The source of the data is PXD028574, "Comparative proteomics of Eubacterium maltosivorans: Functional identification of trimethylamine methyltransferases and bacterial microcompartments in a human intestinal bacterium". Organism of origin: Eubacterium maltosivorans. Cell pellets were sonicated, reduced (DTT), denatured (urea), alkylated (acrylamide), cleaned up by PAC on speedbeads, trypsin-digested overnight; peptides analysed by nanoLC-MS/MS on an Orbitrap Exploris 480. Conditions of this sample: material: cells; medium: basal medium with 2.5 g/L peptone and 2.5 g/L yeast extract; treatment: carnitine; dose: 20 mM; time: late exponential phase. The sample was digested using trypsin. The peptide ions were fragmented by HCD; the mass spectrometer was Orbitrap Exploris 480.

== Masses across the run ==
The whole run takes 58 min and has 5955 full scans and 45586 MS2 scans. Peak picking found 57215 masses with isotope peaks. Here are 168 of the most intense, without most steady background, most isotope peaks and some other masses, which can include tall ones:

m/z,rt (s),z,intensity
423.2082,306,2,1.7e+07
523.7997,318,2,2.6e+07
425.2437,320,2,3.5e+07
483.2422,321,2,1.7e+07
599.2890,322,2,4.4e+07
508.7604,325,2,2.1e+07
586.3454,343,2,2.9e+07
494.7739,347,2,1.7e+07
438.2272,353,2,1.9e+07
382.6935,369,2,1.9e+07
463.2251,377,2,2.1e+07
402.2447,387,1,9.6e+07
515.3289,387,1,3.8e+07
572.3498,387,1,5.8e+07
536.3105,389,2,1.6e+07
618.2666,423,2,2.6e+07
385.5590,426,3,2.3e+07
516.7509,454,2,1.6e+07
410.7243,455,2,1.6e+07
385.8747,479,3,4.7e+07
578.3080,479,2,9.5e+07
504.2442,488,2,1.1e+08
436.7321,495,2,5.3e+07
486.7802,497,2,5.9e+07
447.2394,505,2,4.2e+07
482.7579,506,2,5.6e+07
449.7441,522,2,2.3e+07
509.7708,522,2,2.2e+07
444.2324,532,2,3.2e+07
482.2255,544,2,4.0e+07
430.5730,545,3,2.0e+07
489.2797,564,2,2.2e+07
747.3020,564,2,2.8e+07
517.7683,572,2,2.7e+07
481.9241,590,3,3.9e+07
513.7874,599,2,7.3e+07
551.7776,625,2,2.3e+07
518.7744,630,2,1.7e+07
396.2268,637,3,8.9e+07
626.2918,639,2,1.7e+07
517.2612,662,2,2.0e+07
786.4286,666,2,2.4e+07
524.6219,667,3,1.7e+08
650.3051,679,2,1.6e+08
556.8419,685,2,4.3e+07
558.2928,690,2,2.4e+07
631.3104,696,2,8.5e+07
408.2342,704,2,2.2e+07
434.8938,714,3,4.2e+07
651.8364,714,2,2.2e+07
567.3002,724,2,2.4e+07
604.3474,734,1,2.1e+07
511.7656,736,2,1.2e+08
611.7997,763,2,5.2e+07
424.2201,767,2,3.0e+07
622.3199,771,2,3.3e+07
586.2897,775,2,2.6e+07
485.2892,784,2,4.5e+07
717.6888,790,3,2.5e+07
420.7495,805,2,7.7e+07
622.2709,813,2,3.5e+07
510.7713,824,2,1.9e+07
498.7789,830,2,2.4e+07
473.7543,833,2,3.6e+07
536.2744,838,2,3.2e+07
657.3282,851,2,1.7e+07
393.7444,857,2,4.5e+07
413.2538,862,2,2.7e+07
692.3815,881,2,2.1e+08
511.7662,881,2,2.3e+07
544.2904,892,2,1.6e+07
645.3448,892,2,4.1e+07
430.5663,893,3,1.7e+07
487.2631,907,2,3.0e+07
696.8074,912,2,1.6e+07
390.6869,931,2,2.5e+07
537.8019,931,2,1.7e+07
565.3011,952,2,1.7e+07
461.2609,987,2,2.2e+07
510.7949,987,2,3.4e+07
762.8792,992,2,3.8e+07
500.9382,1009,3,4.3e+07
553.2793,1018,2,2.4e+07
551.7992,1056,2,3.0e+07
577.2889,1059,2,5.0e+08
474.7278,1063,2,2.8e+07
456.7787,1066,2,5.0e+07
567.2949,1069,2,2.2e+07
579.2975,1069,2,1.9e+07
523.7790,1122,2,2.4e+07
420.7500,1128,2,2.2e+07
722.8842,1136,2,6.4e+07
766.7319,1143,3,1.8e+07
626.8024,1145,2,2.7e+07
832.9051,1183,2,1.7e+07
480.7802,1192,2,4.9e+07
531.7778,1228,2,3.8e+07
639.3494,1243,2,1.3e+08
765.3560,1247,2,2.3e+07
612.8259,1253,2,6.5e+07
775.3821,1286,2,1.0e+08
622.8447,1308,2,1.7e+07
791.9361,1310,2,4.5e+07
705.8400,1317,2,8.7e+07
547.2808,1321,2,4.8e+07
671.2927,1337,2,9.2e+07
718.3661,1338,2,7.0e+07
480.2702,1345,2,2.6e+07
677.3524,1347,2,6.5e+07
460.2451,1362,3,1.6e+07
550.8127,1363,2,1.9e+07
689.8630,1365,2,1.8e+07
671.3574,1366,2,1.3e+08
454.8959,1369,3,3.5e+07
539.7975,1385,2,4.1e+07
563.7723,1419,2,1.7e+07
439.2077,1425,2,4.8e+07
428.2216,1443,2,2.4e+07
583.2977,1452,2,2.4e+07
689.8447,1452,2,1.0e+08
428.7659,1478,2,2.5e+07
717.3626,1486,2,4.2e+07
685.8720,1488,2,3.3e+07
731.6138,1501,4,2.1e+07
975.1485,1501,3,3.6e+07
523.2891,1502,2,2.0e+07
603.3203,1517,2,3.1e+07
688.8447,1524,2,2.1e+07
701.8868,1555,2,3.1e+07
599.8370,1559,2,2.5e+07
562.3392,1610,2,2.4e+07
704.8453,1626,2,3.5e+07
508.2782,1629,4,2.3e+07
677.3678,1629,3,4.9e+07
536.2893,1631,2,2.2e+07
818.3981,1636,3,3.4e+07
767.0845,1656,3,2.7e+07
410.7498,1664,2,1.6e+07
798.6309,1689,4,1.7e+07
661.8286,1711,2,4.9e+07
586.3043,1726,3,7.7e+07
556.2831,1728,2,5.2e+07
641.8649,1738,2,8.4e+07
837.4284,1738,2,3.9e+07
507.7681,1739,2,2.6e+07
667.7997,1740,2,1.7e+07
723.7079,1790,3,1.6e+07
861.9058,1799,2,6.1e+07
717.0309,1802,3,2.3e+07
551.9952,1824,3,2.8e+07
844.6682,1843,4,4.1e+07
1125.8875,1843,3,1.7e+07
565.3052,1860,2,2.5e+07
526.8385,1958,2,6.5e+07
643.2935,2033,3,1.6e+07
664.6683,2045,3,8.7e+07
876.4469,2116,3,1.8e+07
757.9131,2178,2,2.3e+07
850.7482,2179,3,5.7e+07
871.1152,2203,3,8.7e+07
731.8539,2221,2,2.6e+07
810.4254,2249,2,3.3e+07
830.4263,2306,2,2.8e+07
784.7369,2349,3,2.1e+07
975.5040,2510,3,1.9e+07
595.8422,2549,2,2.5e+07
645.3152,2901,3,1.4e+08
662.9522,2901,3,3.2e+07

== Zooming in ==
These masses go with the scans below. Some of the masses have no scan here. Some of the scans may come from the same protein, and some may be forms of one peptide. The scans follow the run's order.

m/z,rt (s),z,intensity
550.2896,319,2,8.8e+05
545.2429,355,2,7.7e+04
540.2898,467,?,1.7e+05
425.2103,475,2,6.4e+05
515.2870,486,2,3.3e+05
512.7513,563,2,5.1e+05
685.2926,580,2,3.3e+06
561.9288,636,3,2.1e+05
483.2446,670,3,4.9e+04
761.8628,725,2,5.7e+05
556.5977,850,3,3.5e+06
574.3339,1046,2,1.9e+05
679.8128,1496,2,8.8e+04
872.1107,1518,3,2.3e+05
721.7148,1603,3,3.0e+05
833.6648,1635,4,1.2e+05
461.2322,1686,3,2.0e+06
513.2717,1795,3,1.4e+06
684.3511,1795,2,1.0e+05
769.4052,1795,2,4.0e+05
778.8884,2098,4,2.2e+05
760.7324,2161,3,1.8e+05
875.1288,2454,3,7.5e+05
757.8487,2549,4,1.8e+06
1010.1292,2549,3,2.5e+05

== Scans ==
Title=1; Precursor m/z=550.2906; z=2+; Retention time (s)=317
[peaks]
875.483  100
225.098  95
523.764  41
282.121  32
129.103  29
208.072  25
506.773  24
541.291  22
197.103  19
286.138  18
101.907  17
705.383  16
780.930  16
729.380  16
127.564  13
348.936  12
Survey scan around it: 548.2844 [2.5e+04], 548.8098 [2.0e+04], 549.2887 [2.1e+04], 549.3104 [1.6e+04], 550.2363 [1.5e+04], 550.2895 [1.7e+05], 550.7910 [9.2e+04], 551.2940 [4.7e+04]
Match: SHGIDLKSDK - 90%
Protein: Chaperone protein DnaK (dnaK, A0A4P9CEY8)
Peaks accounted for:
  129.103 y1-H2O+
  197.103 a2+
  225.098 b2+
  282.121 b3+
  286.138 int GID
  506.773 y9++
  541.291 p-H2O++
  705.383 y6+
  875.483 y8+

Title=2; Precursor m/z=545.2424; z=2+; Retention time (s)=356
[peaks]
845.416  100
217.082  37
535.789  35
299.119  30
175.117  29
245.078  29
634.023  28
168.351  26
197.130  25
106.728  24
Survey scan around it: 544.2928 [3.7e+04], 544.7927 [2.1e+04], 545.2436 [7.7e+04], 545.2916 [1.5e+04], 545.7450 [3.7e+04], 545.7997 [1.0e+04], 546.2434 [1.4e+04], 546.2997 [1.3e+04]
Match: DEGENQEIR - 45% / something else - 55%
Protein: Histidinol dehydrogenase (hisD, A0A4P9C8V8), if the peptide is right
Peaks accounted for:
  175.117 y1+
  217.082 a2+
  245.078 b2+
  845.416 y7+

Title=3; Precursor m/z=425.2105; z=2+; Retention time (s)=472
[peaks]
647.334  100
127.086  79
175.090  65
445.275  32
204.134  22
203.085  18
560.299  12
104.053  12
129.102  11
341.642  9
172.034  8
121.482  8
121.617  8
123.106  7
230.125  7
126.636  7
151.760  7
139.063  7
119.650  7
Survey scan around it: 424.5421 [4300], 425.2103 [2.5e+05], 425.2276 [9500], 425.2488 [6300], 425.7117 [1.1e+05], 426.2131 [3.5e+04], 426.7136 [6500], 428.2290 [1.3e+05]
Match: AMSDAGLGK - 99%
Protein: Chaperone protein DnaK (dnaK, A0A4P9CEY8)
Peaks accounted for:
  104.053 imm M
  129.102 y1-H2O+
  175.090 a2+
  203.085 b2+
  204.134 y2+
  445.275 y5+
  560.299 y6+
  647.334 y7+

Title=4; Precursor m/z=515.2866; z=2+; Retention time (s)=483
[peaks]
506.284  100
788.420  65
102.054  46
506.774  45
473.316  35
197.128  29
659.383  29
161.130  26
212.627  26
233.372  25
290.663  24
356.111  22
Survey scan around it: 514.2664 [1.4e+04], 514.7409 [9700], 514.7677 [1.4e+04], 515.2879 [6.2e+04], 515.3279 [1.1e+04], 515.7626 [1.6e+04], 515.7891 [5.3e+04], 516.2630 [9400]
Match: QIEADLGRK - 90%
Protein: Histidinol dehydrogenase (hisD, A0A4P9C8V8)
Peaks accounted for:
  102.054 imm E
  473.316 y4+
  506.284 p-H2O++
  506.774 p-NH3++
  659.383 y6+
  788.420 y7+

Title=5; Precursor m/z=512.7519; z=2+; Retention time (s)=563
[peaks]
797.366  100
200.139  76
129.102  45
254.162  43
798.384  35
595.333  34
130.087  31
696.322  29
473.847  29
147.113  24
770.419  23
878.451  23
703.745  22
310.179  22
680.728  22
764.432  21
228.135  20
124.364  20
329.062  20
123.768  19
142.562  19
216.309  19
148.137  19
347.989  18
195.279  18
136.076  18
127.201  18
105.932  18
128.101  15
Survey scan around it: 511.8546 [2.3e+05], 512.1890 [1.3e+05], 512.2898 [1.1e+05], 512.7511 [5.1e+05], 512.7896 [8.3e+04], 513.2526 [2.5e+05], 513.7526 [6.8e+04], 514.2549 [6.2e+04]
Match: NLTGEEAYK - 80% / something else - 20%
Protein: Chaperone protein DnaK (dnaK, A0A4P9CEY8), if the peptide is right
Peaks accounted for:
  129.102 y1-H2O+
  130.087 y1-NH3+
  136.076 imm Y
  147.113 y1+
  200.139 a2+
  228.135 b2+
  310.179 y2+
  696.322 y6+
  797.366 y7+

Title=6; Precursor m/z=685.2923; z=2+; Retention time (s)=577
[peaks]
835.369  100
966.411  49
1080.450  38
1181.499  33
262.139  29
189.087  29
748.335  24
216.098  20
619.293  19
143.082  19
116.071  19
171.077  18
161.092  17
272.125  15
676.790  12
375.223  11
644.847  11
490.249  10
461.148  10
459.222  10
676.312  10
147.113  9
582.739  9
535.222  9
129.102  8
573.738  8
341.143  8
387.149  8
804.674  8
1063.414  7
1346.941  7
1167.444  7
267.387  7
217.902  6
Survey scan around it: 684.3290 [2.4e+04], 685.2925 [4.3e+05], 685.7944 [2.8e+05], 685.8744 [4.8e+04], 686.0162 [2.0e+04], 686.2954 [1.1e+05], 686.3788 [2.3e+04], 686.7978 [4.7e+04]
Match: STTNMSEEDIDK - 99%
Protein: Chaperone protein DnaK (dnaK, A0A4P9CEY8)
Peaks accounted for:
  129.102 y1-H2O+
  147.113 y1+
  161.092 a2+
  171.077 b2-H2O+
  189.087 b2+
  216.098 int TN
  262.139 y2+
  272.125 b3-H2O+
  375.223 y3+
  387.149 b4-NH3+
  461.148 int SEED
  490.249 y4+
  535.222 b5+
  582.739 y10-NH3++
  619.293 y5+
  748.335 y6+
  835.369 y7+
  966.411 y8+
  1080.450 y9+
  1181.499 y10+

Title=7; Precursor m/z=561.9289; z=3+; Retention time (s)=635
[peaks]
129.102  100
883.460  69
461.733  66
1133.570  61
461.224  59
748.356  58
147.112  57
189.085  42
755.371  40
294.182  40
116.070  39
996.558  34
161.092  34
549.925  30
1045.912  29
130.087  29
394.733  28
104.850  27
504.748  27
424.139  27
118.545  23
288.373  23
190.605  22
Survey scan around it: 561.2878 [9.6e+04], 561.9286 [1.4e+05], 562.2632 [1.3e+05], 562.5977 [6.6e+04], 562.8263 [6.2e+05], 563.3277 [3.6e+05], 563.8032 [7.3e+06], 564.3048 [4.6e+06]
Match: STTNM[Oxidation]SEEDIDKAVK - 90%
Protein: Chaperone protein DnaK (dnaK, A0A4P9CEY8)
Peaks accounted for:
  129.102 y1-H2O+
  130.087 y1-NH3+
  147.112 y1+
  161.092 a2+
  189.085 b2+
  394.733 y7++
  748.356 y13++
  1133.570 y10+

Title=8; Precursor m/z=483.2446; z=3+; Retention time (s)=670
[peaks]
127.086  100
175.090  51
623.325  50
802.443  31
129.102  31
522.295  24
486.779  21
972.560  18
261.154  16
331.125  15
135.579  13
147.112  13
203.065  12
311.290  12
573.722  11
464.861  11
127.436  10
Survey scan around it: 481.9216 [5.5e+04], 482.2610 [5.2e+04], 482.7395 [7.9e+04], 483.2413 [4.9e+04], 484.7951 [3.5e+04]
Match: AMSDAGLGKNELNK - 90%
Protein: Chaperone protein DnaK (dnaK, A0A4P9CEY8)
Peaks accounted for:
  129.102 y1-H2O+
  147.112 y1+
  175.090 a2+
  203.065 int SD
  261.154 y2+
  331.125 int SDAG
  486.779 y9++
  522.295 y10++
  623.325 y12++
  802.443 y7+
  972.560 y9+

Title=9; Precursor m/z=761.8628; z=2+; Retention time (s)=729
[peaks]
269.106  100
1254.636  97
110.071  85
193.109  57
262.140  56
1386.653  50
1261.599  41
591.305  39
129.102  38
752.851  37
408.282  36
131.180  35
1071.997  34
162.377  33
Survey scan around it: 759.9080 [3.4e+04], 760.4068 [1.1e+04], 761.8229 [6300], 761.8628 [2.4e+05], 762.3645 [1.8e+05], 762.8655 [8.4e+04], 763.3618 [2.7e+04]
Match: HMGTDYKVTIDDK - 90%
Protein: Chaperone protein DnaK (dnaK, A0A4P9CEY8)
Peaks accounted for:
  110.071 imm H
  129.102 y1-H2O+
  262.140 y2+
  269.106 b2+
  591.305 y5+
  752.851 p-H2O++
  1254.636 y11+
  1261.599 b11+

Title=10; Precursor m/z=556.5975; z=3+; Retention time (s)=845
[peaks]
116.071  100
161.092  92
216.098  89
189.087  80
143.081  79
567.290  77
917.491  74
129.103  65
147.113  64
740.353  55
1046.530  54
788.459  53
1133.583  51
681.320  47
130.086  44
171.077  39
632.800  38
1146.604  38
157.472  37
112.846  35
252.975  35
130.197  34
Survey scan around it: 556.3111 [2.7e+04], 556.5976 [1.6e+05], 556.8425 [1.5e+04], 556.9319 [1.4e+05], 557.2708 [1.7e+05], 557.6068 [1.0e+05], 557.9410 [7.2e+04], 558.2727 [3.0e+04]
Relative to scan 7, the neutral mass is about 15.99 Da lighter. Recurring here: that scan's b2+, y1+ and y10+. Moved by the same mass, divided by the ion's charge: that scan's y13++ to 740.353.
Match: STTNMSEEDIDKAVK - 99%
Protein: Chaperone protein DnaK (dnaK, A0A4P9CEY8)
Peaks accounted for:
  129.103 y1-H2O+
  130.086 y1-NH3+
  147.113 y1+
  161.092 a2+
  171.077 b2-H2O+
  189.087 b2+
  216.098 int TN
  567.290 y10++
  632.800 y11++
  681.320 y12-NH3++
  740.353 y13++
  788.459 y7+
  917.491 y8+
  1046.530 y9+
  1133.583 y10+

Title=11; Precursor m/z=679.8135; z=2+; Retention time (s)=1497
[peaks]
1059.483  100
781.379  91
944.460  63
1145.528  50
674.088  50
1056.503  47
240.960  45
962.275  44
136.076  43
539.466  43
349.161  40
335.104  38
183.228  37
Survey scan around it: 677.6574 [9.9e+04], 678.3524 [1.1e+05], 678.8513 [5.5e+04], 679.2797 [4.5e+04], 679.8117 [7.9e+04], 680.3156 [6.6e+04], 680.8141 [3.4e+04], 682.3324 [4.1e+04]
Match: DAIDYGELSGYR - 90%
Protein: Vitamin B12-dependent ribonucleotide reductase (CPZ25_002855, A0A4P9C4M6)
Peaks accounted for:
  136.076 imm Y
  781.379 y7+
  944.460 y8+
  1059.483 y9+

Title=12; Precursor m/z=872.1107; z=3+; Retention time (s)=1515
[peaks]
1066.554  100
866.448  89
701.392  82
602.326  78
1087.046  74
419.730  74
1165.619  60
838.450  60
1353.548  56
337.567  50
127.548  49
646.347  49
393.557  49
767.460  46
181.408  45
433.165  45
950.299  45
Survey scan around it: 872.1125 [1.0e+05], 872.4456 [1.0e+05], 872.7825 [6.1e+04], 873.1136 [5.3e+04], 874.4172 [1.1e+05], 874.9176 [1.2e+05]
Match: KSQVFSTAADNQTAVDIHVLQGER - 60% / something else - 40%
Protein: Chaperone protein DnaK (dnaK, A0A4P9CEY8), if the peptide is right
Peaks accounted for:
  419.730 y7++
  602.326 y5+
  701.392 y6+
  838.450 y7+
  866.448 p-NH3+++
  1066.554 y9+
  1165.619 y10+

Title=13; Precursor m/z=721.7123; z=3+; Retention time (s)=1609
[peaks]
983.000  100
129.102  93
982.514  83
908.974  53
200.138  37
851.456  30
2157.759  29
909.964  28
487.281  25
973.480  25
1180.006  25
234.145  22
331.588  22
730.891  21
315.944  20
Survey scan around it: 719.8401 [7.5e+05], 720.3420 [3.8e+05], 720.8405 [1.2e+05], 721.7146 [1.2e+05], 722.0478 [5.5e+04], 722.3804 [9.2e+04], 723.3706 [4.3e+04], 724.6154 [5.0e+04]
Match: AKFDELTSGLVRETEGPVSK - 90%
Protein: Chaperone protein DnaK (dnaK, A0A4P9CEY8)
Peaks accounted for:
  129.102 y1-H2O+
  200.138 b2+
  234.145 y2+
  487.281 y5+
  851.456 y16++
  908.974 y17++
  973.480 y18-H2O++
  982.514 y18++

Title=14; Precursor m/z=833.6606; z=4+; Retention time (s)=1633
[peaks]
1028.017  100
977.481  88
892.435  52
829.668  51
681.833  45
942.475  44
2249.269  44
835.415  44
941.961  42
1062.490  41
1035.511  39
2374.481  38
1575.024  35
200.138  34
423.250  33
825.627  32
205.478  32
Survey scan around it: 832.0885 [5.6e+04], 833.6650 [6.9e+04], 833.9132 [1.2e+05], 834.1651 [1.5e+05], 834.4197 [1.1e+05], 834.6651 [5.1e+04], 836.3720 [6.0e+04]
Match: KSQVFSTAADNQTAVDIHVLQGEREMASGNK - 60% / something else - 40%
Protein: Chaperone protein DnaK (dnaK, A0A4P9CEY8), if the peptide is right
Peaks accounted for:
  892.435 y8+
  941.961 y17++
  977.481 y18++
  1028.017 y19++
  1035.511 b10+

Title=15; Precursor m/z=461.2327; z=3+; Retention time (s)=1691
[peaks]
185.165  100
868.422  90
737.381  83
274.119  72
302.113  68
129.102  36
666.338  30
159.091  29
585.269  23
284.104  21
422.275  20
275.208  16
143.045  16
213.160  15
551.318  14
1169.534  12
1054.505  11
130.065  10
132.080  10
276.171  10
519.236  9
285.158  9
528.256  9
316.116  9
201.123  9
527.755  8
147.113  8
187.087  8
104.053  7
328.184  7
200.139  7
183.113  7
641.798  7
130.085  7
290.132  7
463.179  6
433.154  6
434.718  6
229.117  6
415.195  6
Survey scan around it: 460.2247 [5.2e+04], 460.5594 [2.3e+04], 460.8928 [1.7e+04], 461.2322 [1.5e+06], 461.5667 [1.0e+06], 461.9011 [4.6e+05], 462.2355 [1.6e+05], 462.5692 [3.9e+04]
Match: VIDWMADEFKK - 99%
Protein: Chaperone protein DnaK (dnaK, A0A4P9CEY8)
Peaks accounted for:
  104.053 imm M
  129.102 y1-H2O+
  130.085 y1-NH3+
  147.113 y1+
  159.091 imm W
  185.165 a2+
  201.123 int ID-CO
  213.160 b2+
  229.117 int ID
  274.119 int DW-CO
  275.208 y2+
  276.171 int FK
  302.113 int DW
  316.116 int ADE
  328.184 b3+
  415.195 int IDW
  422.275 y3+
  433.154 int DWM
  434.718 y7++
  463.179 int ADEF
  519.236 y8-NH3++
  527.755 y8++
  528.256 y8++ isotope
  551.318 y4+
  585.269 y9++
  666.338 y5+
  737.381 y6+
  868.422 y7+
  1054.505 y8+
  1169.534 y9+

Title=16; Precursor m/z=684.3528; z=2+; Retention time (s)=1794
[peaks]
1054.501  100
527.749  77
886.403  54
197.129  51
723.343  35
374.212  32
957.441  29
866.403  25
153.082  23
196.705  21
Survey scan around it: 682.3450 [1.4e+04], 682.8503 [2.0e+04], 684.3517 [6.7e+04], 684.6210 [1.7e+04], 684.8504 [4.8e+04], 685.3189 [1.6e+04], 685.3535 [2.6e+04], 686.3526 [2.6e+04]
Match: ITVPAYFSDAQR - 90%
Protein: Chaperone protein DnaK (dnaK, A0A4P9CEY8)
Peaks accounted for:
  197.129 b2-H2O+
  374.212 y3+
  527.749 y9++
  723.343 y6+
  886.403 y7+
  957.441 y8+
  1054.501 y9+

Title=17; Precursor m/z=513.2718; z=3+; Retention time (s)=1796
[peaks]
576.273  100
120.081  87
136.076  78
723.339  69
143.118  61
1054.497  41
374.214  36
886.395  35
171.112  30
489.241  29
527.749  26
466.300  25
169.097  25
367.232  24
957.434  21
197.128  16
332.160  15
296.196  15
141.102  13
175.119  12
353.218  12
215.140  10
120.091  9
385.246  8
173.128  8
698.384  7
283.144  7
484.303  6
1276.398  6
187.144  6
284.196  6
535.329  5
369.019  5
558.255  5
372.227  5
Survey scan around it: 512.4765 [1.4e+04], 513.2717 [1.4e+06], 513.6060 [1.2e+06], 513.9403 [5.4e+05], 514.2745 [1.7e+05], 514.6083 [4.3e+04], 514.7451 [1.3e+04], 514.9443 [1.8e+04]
Against scan 16, this peptide measures about 170.10 Da heavier. The two peak together, so the shorter may have broken off the longer in the ion source. Shared peaks include scan 16's y3+, y6+, y7+, y8+, y9+ and y9++.
Match: AVITVPAYFSDAQR - 99%
Protein: Chaperone protein DnaK (dnaK, A0A4P9CEY8)
Peaks accounted for:
  120.081 imm F
  136.076 imm Y
  141.102 int PA-CO
  143.118 a2+
  169.097 int PA
  171.112 b2+
  175.119 y1+
  187.144 int IT-CO
  197.128 int VP
  215.140 int IT
  284.196 b3+
  332.160 int PAY
  367.232 b4-H2O+
  374.214 y3+
  385.246 b4+
  466.300 b5-H2O+
  489.241 y4+
  527.749 y9++
  558.255 y5-H2O+
  576.273 y5+
  723.339 y6+
  886.395 y7+
  957.434 y8+
  1054.497 y9+

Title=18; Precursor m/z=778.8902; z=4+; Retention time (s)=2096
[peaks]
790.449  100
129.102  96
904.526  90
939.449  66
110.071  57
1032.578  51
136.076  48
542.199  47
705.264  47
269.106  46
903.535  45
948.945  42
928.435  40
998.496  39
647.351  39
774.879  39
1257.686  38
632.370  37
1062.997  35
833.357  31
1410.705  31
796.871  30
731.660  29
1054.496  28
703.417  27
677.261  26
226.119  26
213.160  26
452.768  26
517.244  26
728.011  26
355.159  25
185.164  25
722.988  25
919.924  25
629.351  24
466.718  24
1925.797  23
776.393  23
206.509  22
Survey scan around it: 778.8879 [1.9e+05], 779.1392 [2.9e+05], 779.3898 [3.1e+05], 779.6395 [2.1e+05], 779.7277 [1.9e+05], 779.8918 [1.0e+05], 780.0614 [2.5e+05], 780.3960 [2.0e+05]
Match: HMGTDYKVTIDDKSYTPQEISAMILQK - 90%
Protein: Chaperone protein DnaK (dnaK, A0A4P9CEY8)
Peaks accounted for:
  110.071 imm H
  129.102 y1-H2O+
  136.076 imm Y
  226.119 int PQ
  269.106 b2+
  355.159 int PQE
  466.718 b8++
  517.244 b9++
  542.199 b5+
  629.351 y11++
  632.370 y5+
  703.417 y6+
  705.264 b6+
  790.449 y7+
  833.357 b7+
  903.535 y8+
  919.924 b16-NH3++
  928.435 b16++
  1032.578 y9+
  1257.686 y11+
  1410.705 b25-H2O++

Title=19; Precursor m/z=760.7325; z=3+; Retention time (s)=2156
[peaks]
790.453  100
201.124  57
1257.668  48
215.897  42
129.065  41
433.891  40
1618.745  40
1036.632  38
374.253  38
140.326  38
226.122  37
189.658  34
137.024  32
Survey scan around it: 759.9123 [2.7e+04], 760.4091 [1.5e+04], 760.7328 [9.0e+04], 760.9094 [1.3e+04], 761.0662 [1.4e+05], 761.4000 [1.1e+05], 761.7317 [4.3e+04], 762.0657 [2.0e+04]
Match: VTIDDKSYTPQEISAMILQK - 60% / something else - 40%
Protein: Chaperone protein DnaK (dnaK, A0A4P9CEY8), if the peptide is right
Peaks accounted for:
  201.124 b2+
  790.453 y7+
  1257.668 y11+

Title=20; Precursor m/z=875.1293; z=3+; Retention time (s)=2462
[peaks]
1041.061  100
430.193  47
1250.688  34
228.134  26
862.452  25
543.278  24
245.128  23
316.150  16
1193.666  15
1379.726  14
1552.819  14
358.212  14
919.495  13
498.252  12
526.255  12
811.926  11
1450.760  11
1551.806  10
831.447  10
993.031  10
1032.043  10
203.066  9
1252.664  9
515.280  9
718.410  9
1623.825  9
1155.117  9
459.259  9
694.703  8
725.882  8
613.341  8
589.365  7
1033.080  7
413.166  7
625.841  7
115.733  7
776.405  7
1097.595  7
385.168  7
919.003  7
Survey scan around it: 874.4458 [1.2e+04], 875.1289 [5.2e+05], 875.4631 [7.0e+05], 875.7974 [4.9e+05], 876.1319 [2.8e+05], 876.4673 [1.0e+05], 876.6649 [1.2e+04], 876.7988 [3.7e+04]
Match: SDINLPFITATAEGPQHLELSLTR - 99%
Protein: Chaperone protein DnaK (dnaK, A0A4P9CEY8)
Peaks accounted for:
  203.066 b2+
  228.134 int IN
  245.128 int PF
  316.150 b3+
  358.212 int LPF
  413.166 b4-NH3+
  430.193 b4+
  459.259 y4-NH3+
  515.280 a5+
  526.255 b5-NH3+
  543.278 b5+
  589.365 y5+
  625.841 y11++
  718.410 y6+
  725.882 y13++
  776.405 y14++
  811.926 y15++
  862.452 y16++
  919.003 y17++
  1032.043 y19-H2O++
  1041.061 y19++
  1097.595 y20++
  1193.666 y10+
  1250.688 y11+
  1379.726 y12+
  1450.760 y13+
  1551.806 y14+
  1552.819 y14+ isotope

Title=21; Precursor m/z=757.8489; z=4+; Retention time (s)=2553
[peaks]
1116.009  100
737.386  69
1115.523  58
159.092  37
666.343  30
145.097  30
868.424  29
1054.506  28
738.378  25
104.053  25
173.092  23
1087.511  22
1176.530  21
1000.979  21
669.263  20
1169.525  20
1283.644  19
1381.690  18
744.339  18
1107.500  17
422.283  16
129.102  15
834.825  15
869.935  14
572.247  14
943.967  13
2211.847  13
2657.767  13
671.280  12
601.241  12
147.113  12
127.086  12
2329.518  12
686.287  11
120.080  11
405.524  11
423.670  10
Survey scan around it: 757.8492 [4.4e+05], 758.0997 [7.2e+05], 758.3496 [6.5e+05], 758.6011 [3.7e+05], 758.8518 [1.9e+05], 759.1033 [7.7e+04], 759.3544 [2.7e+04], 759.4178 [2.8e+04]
Against scan 15, the neutral mass is about 1646.69 Da heavier. Recurring here: that scan's y1+, y3+, y5+, y6+, y7+, y8+ and y9+.
Match: ATNGNNNLGGDDFDNKVIDWMADEFKK - 99%
Protein: Chaperone protein DnaK (dnaK, A0A4P9CEY8)
Peaks accounted for:
  104.053 imm M
  120.080 imm F
  129.102 y1-H2O+
  145.097 a2+
  147.113 y1+
  159.092 imm W
  173.092 b2+
  422.283 y3+
  572.247 b6+
  666.343 y5+
  669.263 b7-NH3+
  686.287 b7+
  737.386 y6+
  868.424 y7+
  869.935 y14++
  1000.979 y16++
  1054.506 y8+
  1115.523 y19++
  1169.525 y9+
  1381.690 y11+

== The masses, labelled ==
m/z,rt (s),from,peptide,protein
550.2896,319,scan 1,SHGIDLKSDK,dnaK
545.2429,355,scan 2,DEGENQEIR (only a guess),"hisD, if the peptide is right"
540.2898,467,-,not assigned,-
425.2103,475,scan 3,AMSDAGLGK,dnaK
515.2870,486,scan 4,QIEADLGRK,hisD
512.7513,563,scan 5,NLTGEEAYK (uncertain),"dnaK, if the peptide is right"
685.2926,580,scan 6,STTNMSEEDIDK,dnaK
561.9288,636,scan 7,STTNM[Oxidation]SEEDIDKAVK,dnaK
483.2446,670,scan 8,AMSDAGLGKNELNK,dnaK
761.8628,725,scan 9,HMGTDYKVTIDDK,dnaK
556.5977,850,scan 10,STTNMSEEDIDKAVK,dnaK
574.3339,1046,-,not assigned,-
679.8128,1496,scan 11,DAIDYGELSGYR,Vitamin B12-dependent ribonucleotide reductase (A0A4P9C4M6)
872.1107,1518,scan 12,KSQVFSTAADNQTAVDIHVLQGER (uncertain),"dnaK, if the peptide is right"
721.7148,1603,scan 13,AKFDELTSGLVRETEGPVSK,dnaK
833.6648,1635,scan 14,KSQVFSTAADNQTAVDIHVLQGEREMASGNK (uncertain),"dnaK, if the peptide is right"
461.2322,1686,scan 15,VIDWMADEFKK,dnaK
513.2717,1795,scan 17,AVITVPAYFSDAQR,dnaK
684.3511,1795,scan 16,ITVPAYFSDAQR,dnaK
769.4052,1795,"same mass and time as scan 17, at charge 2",AVITVPAYFSDAQR,dnaK
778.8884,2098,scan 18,HMGTDYKVTIDDKSYTPQEISAMILQK,dnaK
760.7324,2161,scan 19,VTIDDKSYTPQEISAMILQK (uncertain),"dnaK, if the peptide is right"
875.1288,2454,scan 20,SDINLPFITATAEGPQHLELSLTR,dnaK
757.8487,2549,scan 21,ATNGNNNLGGDDFDNKVIDWMADEFKK,dnaK
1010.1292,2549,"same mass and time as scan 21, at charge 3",ATNGNNNLGGDDFDNKVIDWMADEFKK,dnaK

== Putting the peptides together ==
- Scans 1, 3, 6, 7, 8, 9, 10, 13, 15, 16, 17, 18, 20 and 21: 13 peptides of Chaperone protein DnaK (dnaK, A0A4P9CEY8). These scans cover residues 74-100, 116-129, 193-229, 252-309 and 476-490 of its 611 residues. Scans 5, 12, 14 and 19 may belong here too.